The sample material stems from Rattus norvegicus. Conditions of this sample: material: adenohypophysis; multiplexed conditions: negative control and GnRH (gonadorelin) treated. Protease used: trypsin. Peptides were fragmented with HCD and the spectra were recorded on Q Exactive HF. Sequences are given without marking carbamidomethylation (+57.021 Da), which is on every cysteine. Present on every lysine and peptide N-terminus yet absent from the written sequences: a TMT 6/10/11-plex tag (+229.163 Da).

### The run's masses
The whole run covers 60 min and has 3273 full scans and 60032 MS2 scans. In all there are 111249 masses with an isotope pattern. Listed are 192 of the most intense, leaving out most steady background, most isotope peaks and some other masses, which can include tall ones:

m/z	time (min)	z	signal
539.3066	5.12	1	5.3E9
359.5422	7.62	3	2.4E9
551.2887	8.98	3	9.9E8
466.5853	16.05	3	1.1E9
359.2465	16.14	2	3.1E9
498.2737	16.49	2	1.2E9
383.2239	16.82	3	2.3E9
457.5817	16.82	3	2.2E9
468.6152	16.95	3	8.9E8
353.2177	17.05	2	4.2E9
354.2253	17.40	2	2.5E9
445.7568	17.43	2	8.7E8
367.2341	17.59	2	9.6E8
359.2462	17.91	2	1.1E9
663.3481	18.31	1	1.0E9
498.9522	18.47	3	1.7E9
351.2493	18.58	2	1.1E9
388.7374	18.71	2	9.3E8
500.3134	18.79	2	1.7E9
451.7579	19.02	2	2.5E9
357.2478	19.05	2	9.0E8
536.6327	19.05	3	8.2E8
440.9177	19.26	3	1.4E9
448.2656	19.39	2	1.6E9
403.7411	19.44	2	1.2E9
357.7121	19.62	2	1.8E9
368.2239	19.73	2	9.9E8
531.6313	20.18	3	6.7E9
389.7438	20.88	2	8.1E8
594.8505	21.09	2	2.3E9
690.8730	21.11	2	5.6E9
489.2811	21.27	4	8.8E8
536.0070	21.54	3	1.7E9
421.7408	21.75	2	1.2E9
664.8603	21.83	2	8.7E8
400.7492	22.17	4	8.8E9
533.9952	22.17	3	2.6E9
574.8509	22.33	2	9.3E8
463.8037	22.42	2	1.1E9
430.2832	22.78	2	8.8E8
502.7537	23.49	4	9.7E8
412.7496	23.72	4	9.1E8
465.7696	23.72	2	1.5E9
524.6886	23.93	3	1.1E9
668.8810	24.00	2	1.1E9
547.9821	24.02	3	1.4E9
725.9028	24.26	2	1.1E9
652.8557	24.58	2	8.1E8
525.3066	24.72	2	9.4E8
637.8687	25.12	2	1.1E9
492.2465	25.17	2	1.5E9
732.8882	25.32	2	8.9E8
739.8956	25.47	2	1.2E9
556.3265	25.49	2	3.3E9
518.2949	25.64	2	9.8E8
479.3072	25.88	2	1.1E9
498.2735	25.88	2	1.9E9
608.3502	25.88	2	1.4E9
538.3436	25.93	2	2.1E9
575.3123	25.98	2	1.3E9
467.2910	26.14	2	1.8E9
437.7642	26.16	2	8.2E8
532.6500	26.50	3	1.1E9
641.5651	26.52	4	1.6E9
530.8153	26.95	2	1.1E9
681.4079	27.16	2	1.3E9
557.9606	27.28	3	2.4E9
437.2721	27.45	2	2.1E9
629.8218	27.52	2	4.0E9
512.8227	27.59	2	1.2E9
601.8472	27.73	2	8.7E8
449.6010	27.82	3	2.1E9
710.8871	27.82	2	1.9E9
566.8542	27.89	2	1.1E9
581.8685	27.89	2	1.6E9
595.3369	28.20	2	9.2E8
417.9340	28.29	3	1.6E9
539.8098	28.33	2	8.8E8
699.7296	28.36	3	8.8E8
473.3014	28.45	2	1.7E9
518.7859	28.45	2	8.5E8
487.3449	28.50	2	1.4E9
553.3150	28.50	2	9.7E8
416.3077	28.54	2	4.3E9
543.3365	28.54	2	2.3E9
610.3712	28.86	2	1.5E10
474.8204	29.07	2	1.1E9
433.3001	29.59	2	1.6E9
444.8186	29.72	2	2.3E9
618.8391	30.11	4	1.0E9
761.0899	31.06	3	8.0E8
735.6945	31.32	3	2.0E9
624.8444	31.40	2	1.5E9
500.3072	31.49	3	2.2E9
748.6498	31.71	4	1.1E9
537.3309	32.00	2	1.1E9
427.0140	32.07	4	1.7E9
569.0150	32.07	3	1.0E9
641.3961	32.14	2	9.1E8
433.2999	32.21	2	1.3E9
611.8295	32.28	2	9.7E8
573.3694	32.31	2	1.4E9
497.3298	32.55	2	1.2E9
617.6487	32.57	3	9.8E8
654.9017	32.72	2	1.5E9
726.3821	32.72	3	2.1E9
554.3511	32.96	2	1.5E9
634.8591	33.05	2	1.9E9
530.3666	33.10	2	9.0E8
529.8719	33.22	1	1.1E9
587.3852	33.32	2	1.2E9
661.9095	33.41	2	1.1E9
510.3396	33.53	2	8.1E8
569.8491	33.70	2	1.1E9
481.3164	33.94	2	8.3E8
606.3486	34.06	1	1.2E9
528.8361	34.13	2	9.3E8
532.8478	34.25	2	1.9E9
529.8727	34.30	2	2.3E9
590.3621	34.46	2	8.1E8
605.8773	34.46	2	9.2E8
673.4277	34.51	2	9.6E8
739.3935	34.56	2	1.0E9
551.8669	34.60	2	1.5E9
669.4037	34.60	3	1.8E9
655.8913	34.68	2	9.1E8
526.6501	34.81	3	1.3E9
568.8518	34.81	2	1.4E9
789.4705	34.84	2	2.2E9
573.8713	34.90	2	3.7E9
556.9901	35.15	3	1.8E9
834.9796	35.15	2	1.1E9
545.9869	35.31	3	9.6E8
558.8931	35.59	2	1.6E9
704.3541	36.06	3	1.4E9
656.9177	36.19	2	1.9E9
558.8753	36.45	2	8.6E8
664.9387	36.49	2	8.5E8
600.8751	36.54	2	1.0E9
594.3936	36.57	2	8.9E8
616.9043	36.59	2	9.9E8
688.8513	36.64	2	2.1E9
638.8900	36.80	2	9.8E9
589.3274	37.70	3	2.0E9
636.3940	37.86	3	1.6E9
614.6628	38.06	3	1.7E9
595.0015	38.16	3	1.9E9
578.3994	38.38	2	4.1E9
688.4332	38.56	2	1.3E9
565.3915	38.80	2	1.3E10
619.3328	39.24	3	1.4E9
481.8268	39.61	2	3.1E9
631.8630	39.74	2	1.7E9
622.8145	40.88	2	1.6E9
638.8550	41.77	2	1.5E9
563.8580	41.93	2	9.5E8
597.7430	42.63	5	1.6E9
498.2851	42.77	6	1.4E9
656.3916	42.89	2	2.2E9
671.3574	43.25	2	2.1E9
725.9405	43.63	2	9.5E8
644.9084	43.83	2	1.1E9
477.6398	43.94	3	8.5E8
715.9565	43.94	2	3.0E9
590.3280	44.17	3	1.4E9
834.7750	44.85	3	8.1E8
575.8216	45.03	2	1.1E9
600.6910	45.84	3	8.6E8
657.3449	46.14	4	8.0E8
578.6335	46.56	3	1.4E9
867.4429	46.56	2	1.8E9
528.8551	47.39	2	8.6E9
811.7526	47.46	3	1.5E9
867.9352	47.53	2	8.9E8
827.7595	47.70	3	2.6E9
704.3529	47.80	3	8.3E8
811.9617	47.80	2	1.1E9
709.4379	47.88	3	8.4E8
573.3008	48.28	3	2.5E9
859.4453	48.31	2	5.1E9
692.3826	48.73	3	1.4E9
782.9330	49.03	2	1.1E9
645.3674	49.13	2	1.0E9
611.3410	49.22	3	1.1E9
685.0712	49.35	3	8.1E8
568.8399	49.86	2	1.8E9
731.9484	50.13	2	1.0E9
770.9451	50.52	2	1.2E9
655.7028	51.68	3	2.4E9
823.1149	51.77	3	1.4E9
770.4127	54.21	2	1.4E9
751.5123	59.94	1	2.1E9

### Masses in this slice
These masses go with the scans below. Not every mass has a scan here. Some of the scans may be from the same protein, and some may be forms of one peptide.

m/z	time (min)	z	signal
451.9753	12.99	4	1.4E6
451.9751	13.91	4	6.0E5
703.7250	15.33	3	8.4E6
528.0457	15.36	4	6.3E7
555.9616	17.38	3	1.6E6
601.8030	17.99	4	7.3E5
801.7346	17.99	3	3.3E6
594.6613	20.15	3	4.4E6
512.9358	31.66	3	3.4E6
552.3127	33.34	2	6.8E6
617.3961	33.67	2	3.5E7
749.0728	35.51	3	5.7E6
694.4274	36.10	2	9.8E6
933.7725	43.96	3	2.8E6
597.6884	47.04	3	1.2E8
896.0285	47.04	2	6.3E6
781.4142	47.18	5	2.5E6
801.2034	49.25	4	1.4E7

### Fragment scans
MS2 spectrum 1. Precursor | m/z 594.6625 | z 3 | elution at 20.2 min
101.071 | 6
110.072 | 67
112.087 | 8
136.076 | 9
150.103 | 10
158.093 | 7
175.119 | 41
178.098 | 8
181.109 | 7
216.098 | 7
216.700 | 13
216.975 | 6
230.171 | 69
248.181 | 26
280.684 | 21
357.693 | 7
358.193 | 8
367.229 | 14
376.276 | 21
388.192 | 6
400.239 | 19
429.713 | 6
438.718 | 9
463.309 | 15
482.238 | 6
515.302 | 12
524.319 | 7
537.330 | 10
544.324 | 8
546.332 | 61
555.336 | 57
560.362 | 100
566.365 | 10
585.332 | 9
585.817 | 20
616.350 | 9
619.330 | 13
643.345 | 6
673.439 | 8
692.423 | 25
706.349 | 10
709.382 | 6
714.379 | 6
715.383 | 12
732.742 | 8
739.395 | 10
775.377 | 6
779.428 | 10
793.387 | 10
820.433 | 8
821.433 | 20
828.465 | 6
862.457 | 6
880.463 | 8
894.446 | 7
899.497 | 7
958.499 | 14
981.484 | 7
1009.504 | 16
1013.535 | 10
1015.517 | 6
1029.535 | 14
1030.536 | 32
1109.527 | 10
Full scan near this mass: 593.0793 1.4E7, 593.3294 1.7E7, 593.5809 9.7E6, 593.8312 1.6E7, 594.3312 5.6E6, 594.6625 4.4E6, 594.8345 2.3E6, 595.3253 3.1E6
Fragment ions: 560.36 y3; 230.17 cleaved tag; 376.28 y1; 280.68 y3(2+); 463.31 y2; 619.33 b4; 1109.53 b9; 706.35 b5; 793.39 b6; 673.44 y4; 894.45 b7; 981.48 b8; 775.38 b6-H2O; 101.07 imm. Q
Candidate: SSSQSSTSQLPSK
P(correct): 99%
Probable second peptide in the scan: HFEALANR, charge 2, m/z 593.83; its peaks: 175.12 y1; 544.32 y5; 643.35 b3; 714.38 b4; 820.43 y7

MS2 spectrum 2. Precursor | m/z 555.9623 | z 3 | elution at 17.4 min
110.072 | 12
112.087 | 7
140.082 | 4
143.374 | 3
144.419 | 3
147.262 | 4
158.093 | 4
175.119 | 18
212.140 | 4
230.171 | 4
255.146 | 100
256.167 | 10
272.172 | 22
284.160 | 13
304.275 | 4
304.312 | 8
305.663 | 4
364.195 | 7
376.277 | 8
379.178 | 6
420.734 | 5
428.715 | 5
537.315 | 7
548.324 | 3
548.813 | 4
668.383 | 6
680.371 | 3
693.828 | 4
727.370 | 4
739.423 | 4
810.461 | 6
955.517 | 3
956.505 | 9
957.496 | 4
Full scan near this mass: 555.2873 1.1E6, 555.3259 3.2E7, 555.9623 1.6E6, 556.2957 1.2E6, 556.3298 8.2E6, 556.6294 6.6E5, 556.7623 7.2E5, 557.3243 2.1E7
Fragment ions: 110.07 imm. H; 376.28 y1; 810.46 y5; 379.18 b4(2+); 668.38 y3; 428.72 b5(2+); 230.17 cleaved tag; 739.42 y4; 305.66 b3(2+)
Candidate: NHEM(ox)VAAEYK
P(correct): 99%

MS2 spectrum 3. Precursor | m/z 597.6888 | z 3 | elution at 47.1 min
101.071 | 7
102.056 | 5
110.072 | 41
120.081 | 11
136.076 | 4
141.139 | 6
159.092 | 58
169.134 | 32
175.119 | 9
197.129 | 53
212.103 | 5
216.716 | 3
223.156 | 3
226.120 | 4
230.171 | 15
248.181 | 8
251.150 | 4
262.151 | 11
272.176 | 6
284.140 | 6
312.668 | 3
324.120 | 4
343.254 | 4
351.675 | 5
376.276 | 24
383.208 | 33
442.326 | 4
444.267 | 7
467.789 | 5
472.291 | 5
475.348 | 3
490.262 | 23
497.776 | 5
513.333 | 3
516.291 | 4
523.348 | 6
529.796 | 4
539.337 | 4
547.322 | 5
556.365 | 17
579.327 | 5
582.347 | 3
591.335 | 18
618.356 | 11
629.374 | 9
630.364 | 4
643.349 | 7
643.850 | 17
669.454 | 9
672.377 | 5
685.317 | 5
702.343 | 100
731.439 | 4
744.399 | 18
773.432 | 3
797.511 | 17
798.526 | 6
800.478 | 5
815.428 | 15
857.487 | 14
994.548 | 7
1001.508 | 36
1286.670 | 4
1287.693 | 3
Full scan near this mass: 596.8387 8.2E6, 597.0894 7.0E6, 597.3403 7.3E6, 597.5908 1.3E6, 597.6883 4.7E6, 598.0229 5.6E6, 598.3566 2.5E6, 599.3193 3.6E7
Fragment ions: 110.07 imm. H; 744.40 y6; 797.51 b5; 556.37 b3; 230.17 cleaved tag; 857.49 y7; 618.36 y10(2+); 175.12 y1; 629.37 y5; 669.45 b4; 994.55 y8; 101.07 imm. Q; 467.79 b6(2+); 497.78 y8(2+); 343.25 b1; 442.33 b2; 539.34 b3-NH3; 516.29 y4
Candidate: LVNLQHLDLLNNR
P(correct): 99%

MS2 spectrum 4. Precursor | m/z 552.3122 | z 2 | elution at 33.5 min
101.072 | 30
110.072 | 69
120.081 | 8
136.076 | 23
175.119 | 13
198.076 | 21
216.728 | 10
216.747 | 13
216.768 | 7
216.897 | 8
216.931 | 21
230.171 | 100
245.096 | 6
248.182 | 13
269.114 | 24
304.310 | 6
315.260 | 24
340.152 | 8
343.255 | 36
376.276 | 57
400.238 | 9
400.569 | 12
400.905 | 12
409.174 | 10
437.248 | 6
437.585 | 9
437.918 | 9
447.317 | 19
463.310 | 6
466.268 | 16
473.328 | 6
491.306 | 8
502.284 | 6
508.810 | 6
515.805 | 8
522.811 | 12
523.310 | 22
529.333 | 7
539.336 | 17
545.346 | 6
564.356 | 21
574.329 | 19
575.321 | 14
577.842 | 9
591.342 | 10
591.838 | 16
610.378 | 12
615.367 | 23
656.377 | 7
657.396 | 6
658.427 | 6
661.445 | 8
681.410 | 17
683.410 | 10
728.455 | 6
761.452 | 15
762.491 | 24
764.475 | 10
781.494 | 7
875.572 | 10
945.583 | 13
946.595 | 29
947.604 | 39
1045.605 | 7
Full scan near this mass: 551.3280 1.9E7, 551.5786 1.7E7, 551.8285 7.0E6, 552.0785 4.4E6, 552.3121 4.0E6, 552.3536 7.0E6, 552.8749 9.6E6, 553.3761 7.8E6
Fragment ions: no ion series assigned
Candidate: no peptide assigned

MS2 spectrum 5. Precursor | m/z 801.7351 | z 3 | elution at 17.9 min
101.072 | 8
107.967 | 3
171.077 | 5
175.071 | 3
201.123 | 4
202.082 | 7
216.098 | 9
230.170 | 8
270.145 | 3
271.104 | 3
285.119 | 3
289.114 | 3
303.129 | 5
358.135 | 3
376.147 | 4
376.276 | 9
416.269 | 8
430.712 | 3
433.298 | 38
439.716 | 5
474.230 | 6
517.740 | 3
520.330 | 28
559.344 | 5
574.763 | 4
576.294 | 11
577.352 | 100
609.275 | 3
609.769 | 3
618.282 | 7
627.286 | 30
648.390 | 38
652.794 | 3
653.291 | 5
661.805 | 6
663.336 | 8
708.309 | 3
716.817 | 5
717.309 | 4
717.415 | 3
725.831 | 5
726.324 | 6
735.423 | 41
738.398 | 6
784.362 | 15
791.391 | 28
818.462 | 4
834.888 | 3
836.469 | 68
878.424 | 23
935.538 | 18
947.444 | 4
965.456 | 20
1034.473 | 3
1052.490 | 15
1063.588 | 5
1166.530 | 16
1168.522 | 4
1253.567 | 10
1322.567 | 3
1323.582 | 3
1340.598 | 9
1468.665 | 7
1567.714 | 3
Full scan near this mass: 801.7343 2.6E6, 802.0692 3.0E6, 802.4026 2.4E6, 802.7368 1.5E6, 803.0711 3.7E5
Fragment ions: 577.35 y4; 836.47 y7; 735.42 y6; 648.39 y5; 433.30 y2; 520.33 y3; 791.39 b5; 878.42 b6; 965.46 b7; 935.54 y8; 1166.53 b9; 1052.49 b8; 1253.57 b10; 376.28 y1; 216.10 int(SQ); 1340.60 b11; 230.17 cleaved tag; 416.27 b2; 101.07 imm. Q; 663.34 b4; 1468.67 b12; 202.08 int(SN); 303.13 int(SQS); 1063.59 y9; 559.34 y4-H2O; 818.46 y7-H2O; 201.12 int(VT); 947.44 b7-H2O; 376.15 int(SSSN); 289.11 int(SSN); 285.12 int(SQS-H2O); 1323.58 b11-NH3; 1567.71 b13; 1034.47 b8-H2O; 717.42 y6-H2O; 271.10 int(SSN-H2O); 175.07 int(SS)
Candidate: SVCSQSSSNSSQVTSAGSGK
P(correct): 99%

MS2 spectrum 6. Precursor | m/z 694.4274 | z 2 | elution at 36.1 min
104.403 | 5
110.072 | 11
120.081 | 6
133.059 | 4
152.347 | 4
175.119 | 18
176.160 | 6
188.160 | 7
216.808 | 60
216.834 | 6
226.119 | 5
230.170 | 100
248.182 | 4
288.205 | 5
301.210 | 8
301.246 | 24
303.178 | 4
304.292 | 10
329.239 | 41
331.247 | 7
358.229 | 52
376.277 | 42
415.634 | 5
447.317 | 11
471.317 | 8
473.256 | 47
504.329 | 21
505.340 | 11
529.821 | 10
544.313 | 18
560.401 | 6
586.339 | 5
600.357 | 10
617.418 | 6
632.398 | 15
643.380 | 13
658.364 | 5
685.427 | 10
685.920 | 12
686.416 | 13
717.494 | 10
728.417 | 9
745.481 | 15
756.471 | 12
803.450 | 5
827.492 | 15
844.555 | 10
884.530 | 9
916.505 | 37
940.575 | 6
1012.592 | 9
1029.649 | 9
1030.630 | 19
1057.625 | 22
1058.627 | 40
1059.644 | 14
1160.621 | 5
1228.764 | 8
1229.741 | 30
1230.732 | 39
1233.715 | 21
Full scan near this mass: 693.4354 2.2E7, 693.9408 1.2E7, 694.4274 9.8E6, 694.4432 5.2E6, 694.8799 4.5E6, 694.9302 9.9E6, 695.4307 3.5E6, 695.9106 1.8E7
Fragment ions: 230.17 cleaved tag; 358.23 b1; 376.28 y1; 504.33 y2; 1030.63 y6; 544.31 b2; 632.40 y3; 745.48 y4; 643.38 b3; 686.42 precursor-NH3(2+)+i; 756.47 b4; 685.92 precursor-NH3(2+); 685.43 precursor-H2O(2+); 844.56 y5; 1012.59 b6; 884.53 b5
Candidate: QWVLQQK
P(correct): 99%

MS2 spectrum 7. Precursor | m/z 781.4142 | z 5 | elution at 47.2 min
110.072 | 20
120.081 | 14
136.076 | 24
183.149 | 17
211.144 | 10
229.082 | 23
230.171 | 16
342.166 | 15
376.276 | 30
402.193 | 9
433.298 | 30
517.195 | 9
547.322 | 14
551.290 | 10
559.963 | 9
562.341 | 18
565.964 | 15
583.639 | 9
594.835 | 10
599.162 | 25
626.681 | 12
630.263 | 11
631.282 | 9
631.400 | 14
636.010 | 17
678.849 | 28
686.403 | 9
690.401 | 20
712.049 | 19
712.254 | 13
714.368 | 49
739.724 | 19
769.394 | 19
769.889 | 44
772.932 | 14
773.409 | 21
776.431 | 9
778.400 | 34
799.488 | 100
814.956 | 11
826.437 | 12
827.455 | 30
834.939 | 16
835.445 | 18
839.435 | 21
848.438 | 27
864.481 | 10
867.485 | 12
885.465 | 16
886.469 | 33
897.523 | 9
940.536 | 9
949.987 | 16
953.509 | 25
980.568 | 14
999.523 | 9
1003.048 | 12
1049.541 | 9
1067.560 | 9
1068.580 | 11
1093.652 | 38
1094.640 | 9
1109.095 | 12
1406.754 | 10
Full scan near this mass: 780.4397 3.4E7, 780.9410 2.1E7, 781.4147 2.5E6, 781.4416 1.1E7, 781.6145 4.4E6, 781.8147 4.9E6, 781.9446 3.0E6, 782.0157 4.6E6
Fragment ions: 714.37 y10(2+); 769.89 y11-NH3(2+); 778.40 y11(2+); 827.46 y5; 433.30 y2; 376.28 y1; 678.85 y9(2+); 848.44 b13(2+); 953.51 b15(2+); 136.08 imm. Y; 839.44 b13-H2O(2+); 110.07 imm. H; 690.40 y4; 712.05 b17(3+); 835.45 y12(2+)+i; 562.34 y3; 183.15 int(PI-CO); 636.01 b15(3+); 885.47 y13(2+); 834.94 y12(2+); 230.17 cleaved tag; 949.99 y14(2+); 565.96 b13(3+); 980.57 b6; 120.08 imm. F; 867.49 b5; 1109.10 b18-H2O(2+); 826.44 y12-NH3(2+); 1003.05 b16(2+); 594.84 b8(2+); 211.14 int(PI); 940.54 y6; 686.40 b4-H2O; 1067.56 b17(2+); 999.52 y15(2+)
Candidate: VDLFYLHAPDHGTPIVETLQACQQLHQEGK
P(correct): 99%

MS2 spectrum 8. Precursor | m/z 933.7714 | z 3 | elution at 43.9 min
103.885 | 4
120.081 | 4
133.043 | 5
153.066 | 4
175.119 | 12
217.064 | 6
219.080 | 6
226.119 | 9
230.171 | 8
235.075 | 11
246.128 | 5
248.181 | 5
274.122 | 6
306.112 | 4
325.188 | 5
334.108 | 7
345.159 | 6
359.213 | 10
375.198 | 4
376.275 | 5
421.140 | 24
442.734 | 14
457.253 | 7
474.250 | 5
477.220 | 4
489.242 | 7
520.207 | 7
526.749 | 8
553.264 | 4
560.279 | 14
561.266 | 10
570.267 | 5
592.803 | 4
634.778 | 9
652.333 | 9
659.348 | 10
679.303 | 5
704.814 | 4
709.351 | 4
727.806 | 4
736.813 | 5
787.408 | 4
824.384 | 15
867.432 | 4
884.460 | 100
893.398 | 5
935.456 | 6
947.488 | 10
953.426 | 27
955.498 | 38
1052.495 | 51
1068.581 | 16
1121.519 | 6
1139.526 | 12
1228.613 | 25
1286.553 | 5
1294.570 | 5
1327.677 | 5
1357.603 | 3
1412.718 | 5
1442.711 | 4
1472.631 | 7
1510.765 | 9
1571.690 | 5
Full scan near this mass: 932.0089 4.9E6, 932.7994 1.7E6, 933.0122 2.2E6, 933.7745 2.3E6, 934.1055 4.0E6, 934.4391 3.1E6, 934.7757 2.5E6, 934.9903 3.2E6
Fragment ions: 884.46 y8; 1052.50 b7; 955.50 y9; 953.43 b6; 1228.61 y11; 421.14 int(SM(ox)AD); 1068.58 y10; 824.38 b5; 442.73 y8(2+); 560.28 y5; 175.12 y1; 1139.53 b8; 235.08 int(SM(ox)); 659.35 y6; 652.33 b3; 226.12 int(PQ); 230.17 cleaved tag; 1472.63 b11; 334.11 int(M(ox)AD); 489.24 y4; 345.16 int(CLA); 1121.52 b8-H2O; 274.12 int(CL); 217.06 int(SM(ox)-H2O); 219.08 int(M(ox)A); 1327.68 y12; 133.04 imm. C(cam); 246.13 int(CL-CO); 1571.69 b12; 325.19 int(PQV); 1286.55 b9; 787.41 y7; 1442.71 y13; 553.26 b2; 306.11 int(SM(ox)A); 709.35 b4; 867.43 y8-NH3; 375.20 y3; 1357.60 b10
Candidate: YCVGDEVSM(ox)ADVCLAPQVANAER
P(correct): 99%

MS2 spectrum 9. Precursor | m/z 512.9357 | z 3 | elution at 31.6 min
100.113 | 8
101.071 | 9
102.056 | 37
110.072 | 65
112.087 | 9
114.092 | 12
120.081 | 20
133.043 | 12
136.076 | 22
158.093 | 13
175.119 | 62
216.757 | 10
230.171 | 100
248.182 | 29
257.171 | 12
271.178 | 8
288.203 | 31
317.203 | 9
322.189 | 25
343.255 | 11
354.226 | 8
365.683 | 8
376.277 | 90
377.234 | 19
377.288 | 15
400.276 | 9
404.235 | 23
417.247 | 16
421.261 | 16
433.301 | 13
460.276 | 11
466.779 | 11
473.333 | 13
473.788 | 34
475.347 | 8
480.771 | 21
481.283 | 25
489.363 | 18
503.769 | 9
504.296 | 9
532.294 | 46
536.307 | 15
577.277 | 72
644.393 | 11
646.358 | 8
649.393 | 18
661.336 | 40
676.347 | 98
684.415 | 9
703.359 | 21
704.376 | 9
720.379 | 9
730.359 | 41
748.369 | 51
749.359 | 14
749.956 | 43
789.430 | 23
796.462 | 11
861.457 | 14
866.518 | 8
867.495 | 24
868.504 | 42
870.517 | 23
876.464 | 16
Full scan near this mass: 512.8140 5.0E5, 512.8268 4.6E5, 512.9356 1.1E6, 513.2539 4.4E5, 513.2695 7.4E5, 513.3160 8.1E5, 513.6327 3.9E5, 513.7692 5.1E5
Fragment ions: 230.17 cleaved tag; 676.35 y5; 577.28 y4; 175.12 y1; 748.37 b5; 532.29 b3; 730.36 b5-H2O; 661.34 b4; 102.06 imm. E; 288.20 y2; 789.43 y6; 404.24 b2; 876.46 y7; 417.25 y3; 861.46 b6; 158.09 y1-NH3; 133.04 imm. C(cam); 504.30 a3; 112.09 imm. R-NH3; 720.38 a5; 317.20 b1; 101.07 imm. Q; 271.18 y2-NH3
Candidate: SSQESIVCELR
P(correct): 99%

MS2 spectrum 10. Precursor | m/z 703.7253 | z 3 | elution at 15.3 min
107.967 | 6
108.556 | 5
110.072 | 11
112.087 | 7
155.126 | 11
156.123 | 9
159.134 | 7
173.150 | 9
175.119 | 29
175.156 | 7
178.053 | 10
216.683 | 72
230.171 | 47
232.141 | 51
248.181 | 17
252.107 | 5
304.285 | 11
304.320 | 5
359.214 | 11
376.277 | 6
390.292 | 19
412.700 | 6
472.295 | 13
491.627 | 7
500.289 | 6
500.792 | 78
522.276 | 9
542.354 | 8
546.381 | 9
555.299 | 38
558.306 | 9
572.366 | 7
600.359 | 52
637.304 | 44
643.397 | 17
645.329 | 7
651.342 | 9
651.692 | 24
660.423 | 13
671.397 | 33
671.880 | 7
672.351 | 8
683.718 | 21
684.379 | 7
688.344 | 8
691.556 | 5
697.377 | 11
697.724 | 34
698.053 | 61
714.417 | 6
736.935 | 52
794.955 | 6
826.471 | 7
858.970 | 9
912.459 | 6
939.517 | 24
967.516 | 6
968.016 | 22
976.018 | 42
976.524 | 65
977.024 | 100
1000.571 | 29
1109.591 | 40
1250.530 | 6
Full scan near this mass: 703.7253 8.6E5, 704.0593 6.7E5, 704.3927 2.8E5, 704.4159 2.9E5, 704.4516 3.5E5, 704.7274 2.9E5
Fragment ions: 500.79 y7(2+); 698.05 precursor-NH3(3+); 736.94 y9(2+); 232.14 y2; 230.17 cleaved tag; 637.30 b3; 1109.59 b5; 555.30 b5(2+); 697.72 precursor-H2O(3+); 175.12 y1; 1000.57 y7; 939.52 b10(2+); 558.31 y8(2+); 522.28 b2; 858.97 y11(2+); 112.09 imm. R-NH3; 826.47 b8(2+); 491.63 y9(3+)
Candidate: YEDKDGKQPEGR
P(correct): 99%

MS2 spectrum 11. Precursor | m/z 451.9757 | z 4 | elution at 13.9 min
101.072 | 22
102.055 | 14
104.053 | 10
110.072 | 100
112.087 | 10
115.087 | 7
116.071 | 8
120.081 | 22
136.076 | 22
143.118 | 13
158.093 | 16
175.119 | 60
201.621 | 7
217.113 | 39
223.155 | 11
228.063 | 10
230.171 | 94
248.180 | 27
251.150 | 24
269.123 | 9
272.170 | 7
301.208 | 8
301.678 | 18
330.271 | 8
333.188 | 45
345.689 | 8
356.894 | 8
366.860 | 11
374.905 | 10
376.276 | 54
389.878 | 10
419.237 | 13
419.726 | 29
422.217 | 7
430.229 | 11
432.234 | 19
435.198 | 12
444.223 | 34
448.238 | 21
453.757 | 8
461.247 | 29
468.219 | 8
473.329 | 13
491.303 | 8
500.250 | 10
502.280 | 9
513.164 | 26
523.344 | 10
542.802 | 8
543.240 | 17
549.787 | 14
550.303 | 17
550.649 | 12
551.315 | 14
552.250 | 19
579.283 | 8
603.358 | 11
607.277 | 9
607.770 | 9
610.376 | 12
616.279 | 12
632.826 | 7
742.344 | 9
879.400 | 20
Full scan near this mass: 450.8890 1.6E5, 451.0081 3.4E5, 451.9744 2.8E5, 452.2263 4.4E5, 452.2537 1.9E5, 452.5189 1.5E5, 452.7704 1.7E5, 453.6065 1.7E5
Fragment ions: 110.07 imm. H; 230.17 cleaved tag; 175.12 y1; 333.19 y3; 444.22 y4-NH3; 461.25 y4; 136.08 imm. Y; 101.07 imm. Q; 448.24 b1; 879.40 b4; 552.25 b6(2+); 543.24 b6-H2O(2+); 158.09 y1-NH3; 616.28 b7(2+); 112.09 imm. R-NH3; 104.05 imm. M; 742.34 b3; 607.77 b7-NH3(2+); 607.28 b7-H2O(2+); 579.28 b2
Candidate: W(diox)MYHHSQLQGTR
P(correct): 90%

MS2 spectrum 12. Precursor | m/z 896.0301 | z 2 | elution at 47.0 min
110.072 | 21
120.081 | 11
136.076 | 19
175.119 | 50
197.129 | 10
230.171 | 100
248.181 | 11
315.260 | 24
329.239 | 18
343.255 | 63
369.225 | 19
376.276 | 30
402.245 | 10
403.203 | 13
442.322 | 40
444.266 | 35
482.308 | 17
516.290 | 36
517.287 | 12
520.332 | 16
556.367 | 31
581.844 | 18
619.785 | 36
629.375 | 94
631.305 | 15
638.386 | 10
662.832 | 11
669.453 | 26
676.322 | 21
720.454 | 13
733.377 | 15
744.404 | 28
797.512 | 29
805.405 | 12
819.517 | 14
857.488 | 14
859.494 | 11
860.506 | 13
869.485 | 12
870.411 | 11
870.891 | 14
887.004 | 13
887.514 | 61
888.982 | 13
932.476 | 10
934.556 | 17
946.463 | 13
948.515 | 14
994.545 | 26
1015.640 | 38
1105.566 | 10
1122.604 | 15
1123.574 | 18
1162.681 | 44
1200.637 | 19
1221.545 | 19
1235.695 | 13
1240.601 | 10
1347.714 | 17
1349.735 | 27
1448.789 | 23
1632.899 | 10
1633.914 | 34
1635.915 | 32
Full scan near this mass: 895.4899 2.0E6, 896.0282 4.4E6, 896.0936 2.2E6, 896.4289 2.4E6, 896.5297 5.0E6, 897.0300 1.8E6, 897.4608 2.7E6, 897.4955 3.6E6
Same neutral mass as scan 3, in a different charge state and at about the same time. The peaks in common include that scan's b4, b5, y1, y4, y5, y6, y7 and y8.
Fragment ions: 230.17 cleaved tag; 629.38 y5; 343.26 b1; 887.51 precursor-NH3(2+); 175.12 y1; 1162.68 b8; 442.32 b2; 516.29 y4; 556.37 b3; 797.51 b5; 744.40 y6; 1349.74 y11; 994.55 y8; 669.45 b4; 315.26 a1; 1448.79 y12; 110.07 imm. H; 581.84 b8(2+); 1122.60 y9; 857.49 y7; 1235.70 y10; 403.20 y3; 1105.57 y9-NH3; 638.39 b9(2+)
Candidate: LVNLQHLDLLNNR
P(correct): 99%

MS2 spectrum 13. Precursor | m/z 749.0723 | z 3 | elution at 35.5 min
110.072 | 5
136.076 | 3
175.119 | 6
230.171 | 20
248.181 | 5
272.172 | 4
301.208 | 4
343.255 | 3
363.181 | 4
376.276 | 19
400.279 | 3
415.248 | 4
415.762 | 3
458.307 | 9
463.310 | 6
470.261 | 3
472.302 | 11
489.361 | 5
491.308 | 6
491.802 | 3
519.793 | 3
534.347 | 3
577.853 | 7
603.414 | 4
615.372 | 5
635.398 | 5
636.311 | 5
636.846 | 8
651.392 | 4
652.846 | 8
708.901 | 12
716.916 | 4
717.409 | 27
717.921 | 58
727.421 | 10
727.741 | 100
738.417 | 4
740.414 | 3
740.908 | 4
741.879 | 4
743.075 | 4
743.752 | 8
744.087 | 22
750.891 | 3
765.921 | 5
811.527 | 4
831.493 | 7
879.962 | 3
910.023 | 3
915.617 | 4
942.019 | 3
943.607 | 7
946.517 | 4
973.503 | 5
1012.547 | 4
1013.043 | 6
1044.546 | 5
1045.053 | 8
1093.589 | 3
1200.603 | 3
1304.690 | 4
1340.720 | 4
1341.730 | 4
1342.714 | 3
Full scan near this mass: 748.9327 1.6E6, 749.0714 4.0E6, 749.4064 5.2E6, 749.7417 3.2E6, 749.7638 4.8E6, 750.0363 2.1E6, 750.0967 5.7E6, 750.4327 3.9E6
Fragment ions: 727.74 precursor-CH4SO(3+); 230.17 cleaved tag; 491.31 b8(2+); 175.12 y1; 615.37 b5; 363.18 y3; 301.21 b1; 743.08 precursor-H2O(3+); 879.96 y17(2+); 1200.60 y12-CH4SO; 400.28 b2; 942.02 b17(2+)
Candidate: AVSGAPLRPGTVLGTM(ox)EMGR
P(correct): 90%
Probable second peptide in the scan: KGEGLPNFDNNNIK, charge 3, m/z 749.76; its peaks: 376.28 y1; 489.36 y2; 831.49 y5; 943.61 b5; 946.52 y6; 1093.59 y7; 1304.69 y9

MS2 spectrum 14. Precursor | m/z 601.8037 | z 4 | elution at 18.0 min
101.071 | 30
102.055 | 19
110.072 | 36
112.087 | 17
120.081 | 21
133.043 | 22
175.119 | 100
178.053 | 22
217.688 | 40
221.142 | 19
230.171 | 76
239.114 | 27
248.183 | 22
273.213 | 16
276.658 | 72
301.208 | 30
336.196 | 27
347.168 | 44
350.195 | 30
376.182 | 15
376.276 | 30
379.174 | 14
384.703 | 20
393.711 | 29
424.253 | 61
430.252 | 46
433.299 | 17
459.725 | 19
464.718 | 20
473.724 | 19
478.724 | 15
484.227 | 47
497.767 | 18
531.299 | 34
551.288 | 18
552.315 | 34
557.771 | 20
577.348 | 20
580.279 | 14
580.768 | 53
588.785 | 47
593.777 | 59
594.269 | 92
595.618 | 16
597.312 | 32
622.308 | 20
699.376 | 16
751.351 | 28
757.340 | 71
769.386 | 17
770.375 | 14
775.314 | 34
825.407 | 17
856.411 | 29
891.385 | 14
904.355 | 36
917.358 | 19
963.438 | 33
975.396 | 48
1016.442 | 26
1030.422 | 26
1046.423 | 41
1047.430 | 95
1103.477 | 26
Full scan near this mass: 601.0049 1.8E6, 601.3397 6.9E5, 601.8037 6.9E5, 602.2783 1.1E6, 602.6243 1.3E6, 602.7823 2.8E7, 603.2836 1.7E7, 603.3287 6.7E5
Fragment ions: 230.17 cleaved tag; 376.28 y1; 101.07 imm. Q; 133.04 imm. C(cam); 577.35 y4; 433.30 y2
Candidate: SVCSQSSSNSSQVTSAGSGK as its M+1 isotope
P(correct): 60%
Could also be: another sequence or form (confidence 40%)

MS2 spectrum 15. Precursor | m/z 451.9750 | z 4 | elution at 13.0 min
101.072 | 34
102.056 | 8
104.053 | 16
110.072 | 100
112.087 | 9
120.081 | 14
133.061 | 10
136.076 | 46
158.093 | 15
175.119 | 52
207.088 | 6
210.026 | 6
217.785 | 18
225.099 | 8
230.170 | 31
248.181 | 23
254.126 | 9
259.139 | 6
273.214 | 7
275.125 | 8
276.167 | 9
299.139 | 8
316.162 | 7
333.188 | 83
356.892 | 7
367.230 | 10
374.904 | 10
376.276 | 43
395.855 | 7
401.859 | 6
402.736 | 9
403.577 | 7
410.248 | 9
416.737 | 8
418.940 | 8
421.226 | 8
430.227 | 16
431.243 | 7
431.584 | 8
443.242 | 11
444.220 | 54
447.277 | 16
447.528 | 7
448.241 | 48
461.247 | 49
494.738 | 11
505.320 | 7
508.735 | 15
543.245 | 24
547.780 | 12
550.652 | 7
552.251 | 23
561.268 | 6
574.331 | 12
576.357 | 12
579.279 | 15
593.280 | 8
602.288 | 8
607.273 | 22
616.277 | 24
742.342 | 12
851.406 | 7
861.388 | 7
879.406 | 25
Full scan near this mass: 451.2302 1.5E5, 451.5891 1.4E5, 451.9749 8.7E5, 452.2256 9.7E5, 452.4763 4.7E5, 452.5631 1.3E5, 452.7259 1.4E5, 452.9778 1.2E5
The same precursor as scan 11. Shared peaks include that scan's b2, b3, b4, b6(2+), b7(2+), y1, y3 and y4.
Fragment ions: 110.07 imm. H; 333.19 y3; 444.22 y4-NH3; 175.12 y1; 461.25 y4; 448.24 b1; 136.08 imm. Y; 101.07 imm. Q; 230.17 cleaved tag; 879.41 b4; 543.25 b6-H2O(2+); 616.28 b7(2+); 552.25 b6(2+); 607.27 b7-H2O(2+); 104.05 imm. M; 508.74 b5(2+); 158.09 y1-NH3; 579.28 b2; 742.34 b3; 574.33 y5; 276.17 y2; 112.09 imm. R-NH3; 225.10 int(HS); 275.13 int(HH); 851.41 a4; 861.39 b4-H2O; 316.16 y3-NH3; 561.27 b2-H2O; 259.14 y2-NH3; 207.09 int(HS-H2O)
Candidate: W(diox)MYHHSQLQGTR
P(correct): 90%

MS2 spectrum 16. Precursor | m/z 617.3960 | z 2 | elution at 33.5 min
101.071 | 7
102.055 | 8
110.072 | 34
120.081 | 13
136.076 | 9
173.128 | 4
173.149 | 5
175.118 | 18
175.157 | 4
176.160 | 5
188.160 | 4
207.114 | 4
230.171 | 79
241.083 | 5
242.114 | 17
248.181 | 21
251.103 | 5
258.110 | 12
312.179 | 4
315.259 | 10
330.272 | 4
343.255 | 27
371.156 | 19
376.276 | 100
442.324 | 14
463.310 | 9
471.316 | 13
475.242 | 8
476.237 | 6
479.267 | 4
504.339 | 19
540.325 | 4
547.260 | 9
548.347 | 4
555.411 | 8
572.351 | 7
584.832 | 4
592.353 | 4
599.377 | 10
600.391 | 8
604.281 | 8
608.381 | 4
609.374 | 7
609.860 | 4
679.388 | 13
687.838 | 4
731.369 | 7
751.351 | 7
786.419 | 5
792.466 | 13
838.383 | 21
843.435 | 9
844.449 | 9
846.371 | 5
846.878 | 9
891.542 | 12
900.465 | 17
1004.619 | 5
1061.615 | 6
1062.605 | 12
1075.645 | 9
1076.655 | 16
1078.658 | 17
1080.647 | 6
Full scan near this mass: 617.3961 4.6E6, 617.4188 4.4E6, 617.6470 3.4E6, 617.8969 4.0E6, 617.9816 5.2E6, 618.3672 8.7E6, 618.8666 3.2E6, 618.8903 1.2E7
Fragment ions: 376.28 y1; 230.17 cleaved tag; 343.26 b1; 442.32 b2; 792.47 y5; 679.39 y4; 891.54 y6; 315.26 a1; 463.31 y2; 555.41 b3; 102.06 imm. E; 608.38 precursor-H2O(2+); 592.35 y3
Candidate: LVISESK
P(correct): 99%
Probable second peptide in the scan: LQQEDGISFEYHR, charge 3, m/z 617.65; its peaks: 175.12 y1; 312.18 y2; 471.32 b2; 475.24 y3; 599.38 b3; 751.35 y5; 838.38 y6; 900.47 b6

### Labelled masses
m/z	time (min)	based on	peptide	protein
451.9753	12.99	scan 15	W(diox)MYHHSQLQGTR	Akr7a2
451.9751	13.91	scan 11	W(diox)MYHHSQLQGTR	Akr7a2
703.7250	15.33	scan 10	YEDKDGKQPEGR	Akr7a2
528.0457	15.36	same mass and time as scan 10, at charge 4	YEDKDGKQPEGR	Akr7a2
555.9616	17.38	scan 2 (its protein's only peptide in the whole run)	NHEM(ox)VAAEYK	Ccdc88a (rests on one peptide)
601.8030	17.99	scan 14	SVCSQSSSNSSQVTSAGSGK as its M+1 isotope (uncertain)	Cdkn2aip, if the peptide is right
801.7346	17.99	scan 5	SVCSQSSSNSSQVTSAGSGK	Cdkn2aip
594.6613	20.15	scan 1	SSSQSSTSQLPSK	Cdkn2aip
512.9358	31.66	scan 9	SSQESIVCELR	Cdkn2aip
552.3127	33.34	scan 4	not assigned	-
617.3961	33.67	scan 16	LVISESK	Zwint
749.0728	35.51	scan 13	AVSGAPLRPGTVLGTM(ox)EMGR	Akr7a2
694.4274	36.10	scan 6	QWVLQQK	Zwint
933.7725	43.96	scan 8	YCVGDEVSM(ox)ADVCLAPQVANAER	Gstz1
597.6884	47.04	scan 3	LVNLQHLDLLNNR	Lrrc59
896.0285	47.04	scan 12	LVNLQHLDLLNNR	Lrrc59
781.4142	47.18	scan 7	VDLFYLHAPDHGTPIVETLQACQQLHQEGK	Akr7a2
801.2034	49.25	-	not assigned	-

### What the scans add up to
- Scans 1, 5 and 9: 3 peptides of CDKN2A-interacting protein (Cdkn2aip, Q5U2X0). These scans cover residues 203-222, 389-401 and 486-496 of its 570 residues. Scan 14 may belong here too.
- Scans 6 and 16: 2 peptides of Outer kinetochore KNL1 complex subunit ZWINT (Zwint, Q8VIL3). These scans cover residues 177-183 and 244-250 of its 266 residues.
- Scans 7, 10, 11, 13 and 15: 4 peptides of Aflatoxin B1 aldehyde reductase member 2 (Akr7a2, Q8CG45). These scans cover residues 38-57, 143-172, 247-258 and 306-317 of its 367 residues.